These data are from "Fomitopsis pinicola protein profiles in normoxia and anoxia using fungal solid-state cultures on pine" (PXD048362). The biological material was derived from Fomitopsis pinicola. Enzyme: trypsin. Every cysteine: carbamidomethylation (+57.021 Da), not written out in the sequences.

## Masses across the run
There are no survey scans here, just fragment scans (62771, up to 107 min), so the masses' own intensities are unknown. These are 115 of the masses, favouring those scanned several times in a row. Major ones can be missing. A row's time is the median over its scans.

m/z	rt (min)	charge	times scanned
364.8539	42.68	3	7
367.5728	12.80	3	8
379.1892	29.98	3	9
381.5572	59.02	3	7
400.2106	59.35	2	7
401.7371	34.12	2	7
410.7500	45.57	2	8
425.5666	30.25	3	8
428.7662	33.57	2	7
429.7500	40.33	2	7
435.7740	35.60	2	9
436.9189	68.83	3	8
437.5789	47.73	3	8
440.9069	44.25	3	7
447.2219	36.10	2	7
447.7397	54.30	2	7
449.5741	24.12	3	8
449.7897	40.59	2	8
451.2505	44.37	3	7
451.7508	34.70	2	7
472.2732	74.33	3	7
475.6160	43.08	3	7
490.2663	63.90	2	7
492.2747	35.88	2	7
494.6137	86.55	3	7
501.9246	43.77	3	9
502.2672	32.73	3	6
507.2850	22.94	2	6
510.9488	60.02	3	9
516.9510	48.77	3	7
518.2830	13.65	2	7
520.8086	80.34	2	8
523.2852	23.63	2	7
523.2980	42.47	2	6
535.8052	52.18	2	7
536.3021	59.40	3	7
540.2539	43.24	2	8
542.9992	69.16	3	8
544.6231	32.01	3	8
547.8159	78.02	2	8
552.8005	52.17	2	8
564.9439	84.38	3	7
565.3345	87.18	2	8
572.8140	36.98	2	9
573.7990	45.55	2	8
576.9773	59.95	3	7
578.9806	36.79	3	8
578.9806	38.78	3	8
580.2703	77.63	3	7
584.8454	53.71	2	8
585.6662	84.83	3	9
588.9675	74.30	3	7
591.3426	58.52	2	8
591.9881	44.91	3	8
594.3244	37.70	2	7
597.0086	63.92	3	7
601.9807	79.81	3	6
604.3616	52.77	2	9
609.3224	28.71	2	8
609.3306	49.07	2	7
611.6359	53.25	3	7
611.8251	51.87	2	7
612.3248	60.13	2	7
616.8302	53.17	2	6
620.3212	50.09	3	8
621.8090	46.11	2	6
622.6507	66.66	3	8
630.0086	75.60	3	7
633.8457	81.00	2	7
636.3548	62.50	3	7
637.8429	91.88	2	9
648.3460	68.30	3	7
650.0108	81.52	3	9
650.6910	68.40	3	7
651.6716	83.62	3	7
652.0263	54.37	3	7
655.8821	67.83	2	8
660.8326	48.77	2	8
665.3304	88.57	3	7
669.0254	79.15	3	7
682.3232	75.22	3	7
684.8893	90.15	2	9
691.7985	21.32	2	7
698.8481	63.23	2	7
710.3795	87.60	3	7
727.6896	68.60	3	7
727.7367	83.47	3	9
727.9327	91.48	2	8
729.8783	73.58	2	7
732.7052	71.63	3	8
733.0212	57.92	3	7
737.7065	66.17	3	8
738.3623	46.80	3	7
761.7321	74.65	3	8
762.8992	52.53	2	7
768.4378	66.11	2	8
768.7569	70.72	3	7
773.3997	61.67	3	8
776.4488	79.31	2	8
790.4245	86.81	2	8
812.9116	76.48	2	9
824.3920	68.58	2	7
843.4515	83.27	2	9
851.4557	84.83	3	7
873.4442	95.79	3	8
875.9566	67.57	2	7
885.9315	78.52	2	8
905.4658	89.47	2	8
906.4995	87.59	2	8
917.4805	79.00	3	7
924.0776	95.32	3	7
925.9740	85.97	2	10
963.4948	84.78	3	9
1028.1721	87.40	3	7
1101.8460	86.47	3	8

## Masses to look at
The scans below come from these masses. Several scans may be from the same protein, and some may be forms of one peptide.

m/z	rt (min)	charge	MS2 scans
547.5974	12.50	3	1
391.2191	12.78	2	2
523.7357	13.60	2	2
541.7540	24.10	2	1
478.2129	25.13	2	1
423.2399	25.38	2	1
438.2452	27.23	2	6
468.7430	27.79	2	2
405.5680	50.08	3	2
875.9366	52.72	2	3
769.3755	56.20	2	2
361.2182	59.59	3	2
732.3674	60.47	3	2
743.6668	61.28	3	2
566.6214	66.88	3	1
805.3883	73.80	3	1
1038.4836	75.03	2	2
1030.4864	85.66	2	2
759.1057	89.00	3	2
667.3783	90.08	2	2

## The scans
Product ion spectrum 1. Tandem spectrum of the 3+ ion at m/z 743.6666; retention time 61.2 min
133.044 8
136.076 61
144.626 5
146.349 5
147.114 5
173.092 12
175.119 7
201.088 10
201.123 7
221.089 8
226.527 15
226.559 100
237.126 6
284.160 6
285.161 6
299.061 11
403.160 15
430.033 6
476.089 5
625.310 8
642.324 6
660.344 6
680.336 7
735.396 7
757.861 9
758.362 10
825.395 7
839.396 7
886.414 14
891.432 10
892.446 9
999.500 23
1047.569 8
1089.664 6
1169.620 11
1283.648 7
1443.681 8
Interpreted peaks:
ion	m/z
imm. Y	136.076
y8	999.500
b4-H2O	403.160
y7	886.414
a2	173.092
y10	1169.620
b2	201.088
y13++ iso1	758.362
y13++	757.861
y5	625.310
y12	1443.681
imm. C(cam)	133.044
y1	175.119
y11	1283.648
y14++	839.396
y11++	642.324
Likeliest peptide: EAYGMYACNGILFNHESPR
Conf.: near certain, 99%
Alternative assignments: none

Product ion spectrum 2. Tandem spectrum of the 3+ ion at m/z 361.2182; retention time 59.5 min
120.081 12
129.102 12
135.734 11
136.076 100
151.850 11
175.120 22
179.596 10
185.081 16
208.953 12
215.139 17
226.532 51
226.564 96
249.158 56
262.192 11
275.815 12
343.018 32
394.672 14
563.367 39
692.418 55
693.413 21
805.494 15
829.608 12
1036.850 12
Interpreted peaks:
ion	m/z
imm. Y	136.076
a2	249.158
y5	692.418
y4	563.367
y1	175.120
y6	805.494
imm. F	120.081
Likeliest peptide: LYLEFLKR
Conf.: near certain, 98%
Alternative assignments: none

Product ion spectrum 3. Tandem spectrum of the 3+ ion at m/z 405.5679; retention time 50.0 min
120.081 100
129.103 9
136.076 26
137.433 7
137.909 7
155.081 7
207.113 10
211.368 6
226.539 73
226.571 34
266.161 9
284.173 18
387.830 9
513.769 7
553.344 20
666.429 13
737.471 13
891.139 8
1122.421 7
Interpreted peaks:
ion	m/z
imm. F	120.081
y5	553.344
y2	284.173
y6	666.429
y7	737.471
a2	207.113
y2-H2O	266.161
y1-H2O	129.103
Likeliest peptide: FSATAALGVIHK
Conf.: very likely, 90%
Alternative assignments: none

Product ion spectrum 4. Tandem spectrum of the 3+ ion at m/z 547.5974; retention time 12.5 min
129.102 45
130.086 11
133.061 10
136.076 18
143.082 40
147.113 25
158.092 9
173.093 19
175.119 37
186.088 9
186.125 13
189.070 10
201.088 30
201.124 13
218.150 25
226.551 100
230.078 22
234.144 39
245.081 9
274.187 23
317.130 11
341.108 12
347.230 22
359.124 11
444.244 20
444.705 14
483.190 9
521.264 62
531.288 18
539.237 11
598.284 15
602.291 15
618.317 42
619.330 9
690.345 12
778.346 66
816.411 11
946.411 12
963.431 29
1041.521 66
Interpreted peaks:
ion	m/z
y9	1041.521
y9++	521.264
y1-H2O	129.102
b2	143.082
y1	147.113
y2	218.150
y4	444.244
int(PQDEK)	598.284
y2-NH3	201.124
y1-NH3	130.086
y7	816.411
Likeliest peptide: AAEDNVPQDEKPEAK
Conf.: very likely, 90%
Alternative assignments: none
Probably co-isolated: MGQCSGAEVR [z=2] - y1 175.119, b2 189.070, y2 274.187, b3 317.130, y5 531.288, y6 618.317, y7 778.346, y9 963.431

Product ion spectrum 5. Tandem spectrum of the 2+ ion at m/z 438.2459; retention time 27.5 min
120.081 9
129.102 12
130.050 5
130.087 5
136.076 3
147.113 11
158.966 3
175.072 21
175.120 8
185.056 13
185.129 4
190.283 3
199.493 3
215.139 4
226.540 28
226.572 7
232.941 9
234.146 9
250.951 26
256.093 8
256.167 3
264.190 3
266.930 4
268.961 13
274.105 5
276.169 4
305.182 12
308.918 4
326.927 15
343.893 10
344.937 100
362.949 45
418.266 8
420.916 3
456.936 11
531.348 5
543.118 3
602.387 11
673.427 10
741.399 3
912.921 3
Interpreted peaks:
ion	m/z
a2	175.072
b2-H2O	185.056
y3	305.182
y1-H2O	129.102
y1	147.113
y6	602.387
y7	673.427
y2	234.146
y4	418.266
b3-H2O	256.093
y5	531.348
b3	274.105
y1-NH3	130.087
int(AAL)	256.167
Likeliest peptide: DSAALLASK
Conf.: near certain, 99%
Alternative assignments: none

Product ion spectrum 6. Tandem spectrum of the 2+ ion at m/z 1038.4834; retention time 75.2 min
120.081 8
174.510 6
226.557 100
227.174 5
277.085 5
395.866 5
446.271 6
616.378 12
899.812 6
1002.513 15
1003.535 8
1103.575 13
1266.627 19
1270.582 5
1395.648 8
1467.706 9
Interpreted peaks:
ion	m/z
y12	1266.627
y10	1002.513
y11	1103.575
y6	616.378
imm. F	120.081
y13	1395.648
y4	446.271
Likeliest peptide: VSFEM(+15.99)AEYTGDVDGLGTLR
Conf.: very likely, 90%
Alternative assignments: none

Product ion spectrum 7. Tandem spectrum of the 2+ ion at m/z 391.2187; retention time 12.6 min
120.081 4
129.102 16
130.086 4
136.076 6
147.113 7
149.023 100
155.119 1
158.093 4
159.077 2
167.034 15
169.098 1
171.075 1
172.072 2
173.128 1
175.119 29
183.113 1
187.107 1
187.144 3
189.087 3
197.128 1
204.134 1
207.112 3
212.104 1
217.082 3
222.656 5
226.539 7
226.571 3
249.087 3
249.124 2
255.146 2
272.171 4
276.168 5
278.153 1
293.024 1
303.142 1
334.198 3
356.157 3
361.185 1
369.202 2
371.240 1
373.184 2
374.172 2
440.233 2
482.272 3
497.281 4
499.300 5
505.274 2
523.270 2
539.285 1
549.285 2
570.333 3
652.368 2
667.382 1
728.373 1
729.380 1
Interpreted peaks:
ion	m/z
y1	175.119
y4	499.300
y2	272.171
y1-NH3	158.093
y4-NH3	482.272
y6++	334.198
y5	570.333
a3	255.146
b2	212.104
y6	667.382
y3	371.240
Likeliest peptide: NPAQVPR
Conf.: very likely, 95%
Alternative assignments: none

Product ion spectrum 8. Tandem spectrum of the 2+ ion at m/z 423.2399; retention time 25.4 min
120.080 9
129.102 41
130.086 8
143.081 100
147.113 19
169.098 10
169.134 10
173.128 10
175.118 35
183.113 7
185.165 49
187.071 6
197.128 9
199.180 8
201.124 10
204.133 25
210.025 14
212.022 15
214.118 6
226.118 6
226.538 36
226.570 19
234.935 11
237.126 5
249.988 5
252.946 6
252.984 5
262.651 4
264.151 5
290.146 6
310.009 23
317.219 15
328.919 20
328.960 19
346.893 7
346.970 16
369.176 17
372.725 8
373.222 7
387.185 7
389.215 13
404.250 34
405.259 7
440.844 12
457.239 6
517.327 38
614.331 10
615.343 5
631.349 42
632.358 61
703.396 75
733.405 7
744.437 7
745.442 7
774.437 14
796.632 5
Interpreted peaks:
ion	m/z
b2	143.081
y7	703.396
y6	632.358
y1-H2O	129.102
y5	517.327
y4	404.250
y2	204.133
y1	147.113
y3	317.219
y8	774.437
int(IS-CO)	173.128
int(IS)	201.124
y1-NH3	130.086
int(IS-H2O)	183.113
int(ADIS)	387.185
b3	214.118
int(AD)	187.071
y6-NH3	615.343
Likeliest peptide: AAADISLGK
Conf.: near certain, 99%
Alternative assignments: none

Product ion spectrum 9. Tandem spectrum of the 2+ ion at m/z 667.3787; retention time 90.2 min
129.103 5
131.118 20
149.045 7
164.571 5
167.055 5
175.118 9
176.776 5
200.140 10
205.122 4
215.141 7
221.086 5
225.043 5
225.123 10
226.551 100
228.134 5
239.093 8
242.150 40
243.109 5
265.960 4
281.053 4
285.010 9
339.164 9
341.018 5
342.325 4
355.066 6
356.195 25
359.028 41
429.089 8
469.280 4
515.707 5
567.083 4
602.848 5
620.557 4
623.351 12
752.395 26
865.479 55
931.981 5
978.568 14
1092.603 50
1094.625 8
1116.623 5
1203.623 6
Interpreted peaks:
ion	m/z
y7	865.479
y9	1092.603
b2	242.150
y6	752.395
b3	356.195
y8	978.568
y5	623.351
b2-NH3	225.123
int(NI-CO)	200.140
b3-NH3	339.164
y1	175.118
y10-NH3	1203.623
int(NI)	228.134
int(QN)	243.109
b4	469.280
Likeliest peptide: LQNIIESIFTR
Conf.: near certain, 99%
Alternative assignments: none

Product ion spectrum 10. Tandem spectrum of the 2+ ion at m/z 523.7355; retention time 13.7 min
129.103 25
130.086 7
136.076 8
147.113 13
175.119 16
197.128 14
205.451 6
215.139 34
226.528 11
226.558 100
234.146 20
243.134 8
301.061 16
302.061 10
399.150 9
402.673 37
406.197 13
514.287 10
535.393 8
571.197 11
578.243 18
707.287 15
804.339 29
Interpreted peaks:
ion	m/z
y8++	402.673
a2	215.139
y8	804.339
y1-H2O	129.103
y2	234.146
y6	578.243
y7	707.287
y1	147.113
y4	406.197
int(PEGD)	399.150
b2	243.134
y1-NH3	130.086
Likeliest peptide: ELPEGDGDSK
Conf.: near certain, 99%
Alternative assignments: none

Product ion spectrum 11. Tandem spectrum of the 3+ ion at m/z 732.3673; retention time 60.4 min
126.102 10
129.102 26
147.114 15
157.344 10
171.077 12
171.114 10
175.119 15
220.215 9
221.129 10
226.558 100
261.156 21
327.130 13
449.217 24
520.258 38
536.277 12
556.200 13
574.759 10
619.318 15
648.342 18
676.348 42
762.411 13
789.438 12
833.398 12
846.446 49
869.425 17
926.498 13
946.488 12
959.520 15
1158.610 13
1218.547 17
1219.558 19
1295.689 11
Interpreted peaks:
ion	m/z
y10	846.446
y8	676.348
y6	520.258
y1-H2O	129.102
y5	449.217
y3	261.156
b12-NH3	1219.558
y15++	648.342
b12-H2O	1218.547
y7	619.318
y1	147.114
y11	959.520
b3-H2O	327.130
b5-H2O	556.200
y14	1158.610
y9	789.438
y15	1295.689
b11-NH3++	574.759
int(LG)	171.114
Likeliest peptide: ESQNDVVQHGAALGLGVAGMGGK
Conf.: near certain, 99%
Alternative assignments: none

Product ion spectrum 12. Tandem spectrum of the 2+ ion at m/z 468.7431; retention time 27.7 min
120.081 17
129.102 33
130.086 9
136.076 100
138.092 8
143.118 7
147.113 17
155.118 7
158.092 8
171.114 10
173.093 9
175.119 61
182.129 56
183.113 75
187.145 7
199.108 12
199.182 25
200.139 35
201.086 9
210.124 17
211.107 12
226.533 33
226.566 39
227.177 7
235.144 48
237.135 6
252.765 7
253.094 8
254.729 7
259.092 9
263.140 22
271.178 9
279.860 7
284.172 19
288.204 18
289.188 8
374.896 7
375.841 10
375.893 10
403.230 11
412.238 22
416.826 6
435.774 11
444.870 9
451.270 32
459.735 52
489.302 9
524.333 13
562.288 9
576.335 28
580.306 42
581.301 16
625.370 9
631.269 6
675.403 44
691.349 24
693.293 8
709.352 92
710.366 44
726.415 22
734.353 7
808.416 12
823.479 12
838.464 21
Interpreted peaks:
ion	m/z
imm. Y	136.076
y5	709.352
y1	175.119
parent-H2O++	459.735
y4	580.306
a2	200.139
y3	451.270
y5-H2O	691.349
y2	288.204
b2-H2O	210.124
y6	808.416
b2-NH3	211.107
y2-NH3	271.178
y4-H2O	562.288
y1-NH3	158.092
b5-H2O	631.269
Likeliest peptide: QVEEYLR
Conf.: near certain, 99%
Alternative assignments: none
Probably co-isolated: VYVSSLAAK [z=2] - y1 147.113, b2 263.140, y3 289.188, y5 489.302, y6 576.335, y7 675.403, y8 838.464

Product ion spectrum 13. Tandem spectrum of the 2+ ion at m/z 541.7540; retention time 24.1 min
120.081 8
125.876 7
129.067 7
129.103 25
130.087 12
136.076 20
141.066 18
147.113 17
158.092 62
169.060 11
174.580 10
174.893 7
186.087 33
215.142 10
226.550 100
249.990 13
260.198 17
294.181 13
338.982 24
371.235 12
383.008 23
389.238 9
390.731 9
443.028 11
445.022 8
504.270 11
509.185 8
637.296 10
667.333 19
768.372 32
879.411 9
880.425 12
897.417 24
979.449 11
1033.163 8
Interpreted peaks:
ion	m/z
a2	158.092
b2	186.087
y6	768.372
y1-H2O	129.103
y7	897.417
imm. Y	136.076
y5	667.333
y2	260.198
y1	147.113
y1-NH3	130.087
y3-H2O	371.235
y4	504.270
b2-NH3	169.060
y7-H2O	879.411
y3	389.238
int(ETYD)	509.185
Likeliest peptide: NAETYDELK
Conf.: near certain, 99%
Alternative assignments: none

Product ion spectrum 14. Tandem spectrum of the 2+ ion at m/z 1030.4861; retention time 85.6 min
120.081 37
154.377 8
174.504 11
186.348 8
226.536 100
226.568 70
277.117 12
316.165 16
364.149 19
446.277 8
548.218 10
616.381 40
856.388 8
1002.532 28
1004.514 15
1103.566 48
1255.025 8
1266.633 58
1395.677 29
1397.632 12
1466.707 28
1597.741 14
Compared with scan 6, the neutral mass is about 15.99 Da lighter. Recurring here: that scan's y4, y6, y10, y11, y12 and y13.
Interpreted peaks:
ion	m/z
y12	1266.633
y11	1103.566
y6	616.381
imm. F	120.081
y13	1395.677
y10	1002.532
y14	1466.707
int(SFE)	364.149
b3-H2O	316.165
y15	1597.741
int(FE)	277.117
y4	446.277
Likeliest peptide: VSFEMAEYTGDVDGLGTLR
Conf.: very likely, 90%
Alternative assignments: none

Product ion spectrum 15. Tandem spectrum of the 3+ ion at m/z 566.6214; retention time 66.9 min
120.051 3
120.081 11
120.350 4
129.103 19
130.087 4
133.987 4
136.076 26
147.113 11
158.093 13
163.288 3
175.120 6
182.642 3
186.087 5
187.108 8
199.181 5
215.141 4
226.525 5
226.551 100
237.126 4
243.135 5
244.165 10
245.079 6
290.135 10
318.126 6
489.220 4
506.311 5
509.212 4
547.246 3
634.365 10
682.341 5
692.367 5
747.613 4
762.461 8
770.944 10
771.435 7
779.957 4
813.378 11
Interpreted peaks:
ion	m/z
imm. Y	136.076
a2	158.093
imm. F	120.081
y5	634.365
y6	762.461
y1	175.120
y11++	692.367
b2	186.087
y4	506.311
Likeliest peptide: NAETYDELKQALFR
Conf.: very likely, 90%
Alternative assignments: none

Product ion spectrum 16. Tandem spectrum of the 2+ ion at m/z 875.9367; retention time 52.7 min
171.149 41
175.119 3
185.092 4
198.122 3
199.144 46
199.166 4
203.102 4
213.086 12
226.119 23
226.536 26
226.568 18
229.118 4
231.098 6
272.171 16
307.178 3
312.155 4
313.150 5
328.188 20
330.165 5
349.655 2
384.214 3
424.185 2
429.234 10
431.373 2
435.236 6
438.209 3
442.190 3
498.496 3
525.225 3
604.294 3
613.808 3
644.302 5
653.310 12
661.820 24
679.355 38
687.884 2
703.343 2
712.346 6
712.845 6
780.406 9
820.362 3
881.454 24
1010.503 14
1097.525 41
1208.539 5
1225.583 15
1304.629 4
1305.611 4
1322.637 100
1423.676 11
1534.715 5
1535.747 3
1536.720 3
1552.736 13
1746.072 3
Interpreted peaks:
ion	m/z
y11	1322.637
b2	199.144
a2	171.149
y9	1097.525
y5	679.355
y11++	661.820
y7	881.454
int(PQ)	226.119
b3	328.188
y2	272.171
y10	1225.583
y8	1010.503
y13	1552.736
int(ET-H2O)	213.086
y11-NH3++	653.310
y12	1423.676
b4	429.234
y6	780.406
y12++ iso1	712.845
y3	435.236
y12++	712.346
int(ET)	231.098
int(PQS)	313.150
y10-NH3	1208.539
int(VET)	330.165
y13-H2O	1534.715
int(TT-H2O)	185.092
y11-NH3	1305.611
int(VE)	229.118
int(VET-H2O)	312.155
y11-H2O	1304.629
int(TT)	203.102
int(PQ-CO)	198.122
y1	175.119
y10-H2O++	604.294
int(PQSE)	442.190
y12-H2O++	703.343
Likeliest peptide: VVETPQSETTPFYPR
Conf.: near certain, 99%
Alternative assignments: none

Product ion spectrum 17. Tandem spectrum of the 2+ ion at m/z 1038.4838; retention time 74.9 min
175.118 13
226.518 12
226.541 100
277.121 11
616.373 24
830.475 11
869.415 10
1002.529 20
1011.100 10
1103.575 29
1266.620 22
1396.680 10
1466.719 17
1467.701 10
The same precursor as scan 6 and at about the same time. Shared peaks include scan 6's y6, y10, y11 and y12.
Interpreted peaks:
ion	m/z
y11	1103.575
y6	616.373
y12	1266.620
y10	1002.529
y14	1466.719
y1	175.118
int(FE)	277.121
y8	830.475
Likeliest peptide: VSFEM(+15.99)AEYTGDVDGLGTLR
Conf.: very likely, 90%
Alternative assignments: none

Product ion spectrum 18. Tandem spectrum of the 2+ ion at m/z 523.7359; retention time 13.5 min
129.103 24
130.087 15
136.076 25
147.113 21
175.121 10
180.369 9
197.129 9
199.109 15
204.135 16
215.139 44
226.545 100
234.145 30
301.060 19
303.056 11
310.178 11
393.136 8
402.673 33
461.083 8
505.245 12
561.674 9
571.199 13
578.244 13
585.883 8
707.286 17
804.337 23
The same precursor as scan 10 and at about the same time. Recurring here: that scan's y1, y2, y6, y7, y8 and y8++.
Interpreted peaks:
ion	m/z
a2	215.139
y8++	402.673
y2	234.145
y1-H2O	129.103
y8	804.337
y1	147.113
y7	707.286
y1-NH3	130.087
int(PEGDGD)	571.199
y6	578.244
Likeliest peptide: ELPEGDGDSK
Conf.: near certain, 99%
Alternative assignments: none

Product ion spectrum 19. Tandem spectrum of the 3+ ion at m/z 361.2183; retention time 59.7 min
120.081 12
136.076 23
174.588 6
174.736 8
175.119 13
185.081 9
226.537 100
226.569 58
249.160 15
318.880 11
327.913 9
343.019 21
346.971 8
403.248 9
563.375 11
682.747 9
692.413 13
The same precursor as scan 2 and at about the same time. The peaks in common include that scan's y1, y4 and y5.
Interpreted peaks:
ion	m/z
imm. Y	136.076
a2	249.160
y1	175.119
y5	692.413
imm. F	120.081
y4	563.375
y6++	403.248
Likeliest peptide: LYLEFLKR
Conf.: near certain, 99%
Alternative assignments: none

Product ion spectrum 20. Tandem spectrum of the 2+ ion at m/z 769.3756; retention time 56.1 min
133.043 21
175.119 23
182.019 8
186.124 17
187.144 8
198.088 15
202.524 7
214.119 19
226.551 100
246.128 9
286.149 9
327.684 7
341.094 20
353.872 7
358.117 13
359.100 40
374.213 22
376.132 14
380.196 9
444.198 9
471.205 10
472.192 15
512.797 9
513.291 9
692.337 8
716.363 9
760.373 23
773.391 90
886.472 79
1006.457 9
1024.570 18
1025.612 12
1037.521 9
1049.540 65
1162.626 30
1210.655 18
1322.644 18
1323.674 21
Interpreted peaks:
ion	m/z
y7	773.391
y8	886.472
y9	1049.540
b3-NH3	359.100
y10	1162.626
y1	175.119
parent-H2O++	760.373
y3	374.213
imm. C(cam)	133.043
y11	1322.644
b4-NH3	472.192
b2-H2O	198.088
b3	376.132
b3-H2O	358.117
b4-H2O	471.205
y6	716.363
y2-NH3	286.149
Likeliest peptide: QSCLYLGNLDAQR
Conf.: near certain, 99%
Alternative assignments: none

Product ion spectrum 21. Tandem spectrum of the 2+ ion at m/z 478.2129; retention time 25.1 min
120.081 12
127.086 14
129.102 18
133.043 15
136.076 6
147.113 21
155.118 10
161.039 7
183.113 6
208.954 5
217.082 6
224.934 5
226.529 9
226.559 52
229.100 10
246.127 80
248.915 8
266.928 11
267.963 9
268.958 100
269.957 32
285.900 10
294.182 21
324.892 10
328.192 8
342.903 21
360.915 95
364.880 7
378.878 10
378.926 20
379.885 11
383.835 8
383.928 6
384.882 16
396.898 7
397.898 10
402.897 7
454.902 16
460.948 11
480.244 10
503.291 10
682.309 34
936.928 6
Interpreted peaks:
ion	m/z
a2	246.127
y6	682.309
y1	147.113
y2	294.182
y1-H2O	129.102
a1	133.043
imm. F	120.081
y4	480.244
Likeliest peptide: CISDGEFK
Conf.: near certain, 99%
Alternative assignments: none

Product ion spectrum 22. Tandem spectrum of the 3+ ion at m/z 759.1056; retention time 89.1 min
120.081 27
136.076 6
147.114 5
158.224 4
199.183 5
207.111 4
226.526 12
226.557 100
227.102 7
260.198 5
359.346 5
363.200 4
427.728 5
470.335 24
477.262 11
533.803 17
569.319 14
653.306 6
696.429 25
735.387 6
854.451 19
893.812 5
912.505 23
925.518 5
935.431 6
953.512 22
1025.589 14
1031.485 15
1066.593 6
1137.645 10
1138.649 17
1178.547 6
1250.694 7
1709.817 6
Interpreted peaks:
ion	m/z
b2-NH3++	120.081
y6	696.429
y4	470.335
y8	912.505
b10	953.512
b9	854.451
b11++	533.803
b12++	569.319
y9	1025.589
b10++	477.262
b12	1137.645
int(EP)	227.102
b11	1066.593
a10	925.518
y2	260.198
b9++	427.728
y1	147.114
Likeliest peptide: VRPQSSAAGVLALLSEPEPLLK
Conf.: very likely, 90%
Alternative assignments: none

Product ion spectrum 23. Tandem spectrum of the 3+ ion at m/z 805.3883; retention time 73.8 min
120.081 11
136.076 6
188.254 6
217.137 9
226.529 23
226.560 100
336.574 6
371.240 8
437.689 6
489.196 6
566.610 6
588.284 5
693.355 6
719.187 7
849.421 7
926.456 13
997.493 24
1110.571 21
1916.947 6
Interpreted peaks:
ion	m/z
y9	997.493
y10	1110.571
y8	926.456
imm. F	120.081
a2	217.137
y3	371.240
y15++	849.421
int(PEDF)	489.196
Likeliest peptide: MLQQESPEDFVLATGEMHPVR
Conf.: very likely, 90%
Alternative assignments: none

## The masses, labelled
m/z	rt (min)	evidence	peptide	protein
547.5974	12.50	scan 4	AAEDNVPQDEKPEAK	26S proteasome regulatory subunit RPN2 (S8EID3)
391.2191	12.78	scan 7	NPAQVPR	26S proteasome regulatory subunit RPN2 (S8EID3)
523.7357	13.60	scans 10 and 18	ELPEGDGDSK	26S proteasome regulatory subunit RPN2 (S8EID3)
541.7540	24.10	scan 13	NAETYDELK	26S proteasome regulatory subunit RPN2 (S8EID3)
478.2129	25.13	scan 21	CISDGEFK	26S proteasome regulatory subunit RPN2 (S8EID3)
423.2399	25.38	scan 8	AAADISLGK	GDP-mannose 4,6-dehydratase (S8EB76)
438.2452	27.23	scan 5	DSAALLASK	26S proteasome regulatory subunit RPN2 (S8EID3)
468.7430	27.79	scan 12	QVEEYLR	26S proteasome regulatory subunit RPN2 (S8EID3)
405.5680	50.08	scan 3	FSATAALGVIHK	26S proteasome regulatory subunit RPN2 (S8EID3)
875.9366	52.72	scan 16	VVETPQSETTPFYPR	GDP-mannose 4,6-dehydratase (S8EB76)
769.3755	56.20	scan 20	QSCLYLGNLDAQR	GDP-mannose 4,6-dehydratase (S8EB76)
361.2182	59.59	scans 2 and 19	LYLEFLKR	26S proteasome regulatory subunit RPN2 (S8EID3)
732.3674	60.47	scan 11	ESQNDVVQHGAALGLGVAGMGGK	26S proteasome regulatory subunit RPN2 (S8EID3)
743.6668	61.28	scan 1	EAYGMYACNGILFNHESPR	GDP-mannose 4,6-dehydratase (S8EB76)
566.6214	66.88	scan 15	NAETYDELKQALFR	26S proteasome regulatory subunit RPN2 (S8EID3)
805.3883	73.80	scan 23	MLQQESPEDFVLATGEMHPVR	GDP-mannose 4,6-dehydratase (S8EB76)
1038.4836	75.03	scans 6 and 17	VSFEM(+15.99)AEYTGDVDGLGTLR	GDP-mannose 4,6-dehydratase (S8EB76)
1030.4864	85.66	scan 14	VSFEMAEYTGDVDGLGTLR	GDP-mannose 4,6-dehydratase (S8EB76)
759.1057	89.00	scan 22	VRPQSSAAGVLALLSEPEPLLK	26S proteasome regulatory subunit RPN2 (S8EID3)
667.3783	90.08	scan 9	LQNIIESIFTR	26S proteasome regulatory subunit RPN2 (S8EID3)

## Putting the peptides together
- Scans 1, 6, 8, 14, 16, 17, 20 and 23: 6 peptides of GDP-mannose 4,6-dehydratase (FOMPIDRAFT_1122381, S8EB76, Fomitopsis schrenkii). These scans cover residues 123-141, 169-183, 202-220, 233-254 and 269-289 of its 381 residues.
- Scans 2, 3, 4, 5, 7, 9, 10, 11, 12, 13, 15, 18, 19, 21 and 22: 13 peptides of 26S proteasome regulatory subunit RPN2 (FOMPIDRAFT_87589, S8EID3, Fomitopsis schrenkii). These scans cover residues 2-23, 63-71, 135-153, 274-283, 301-308, 371-382, 432-438, 443-479, 611-617 and 829-843 of its 1001 residues.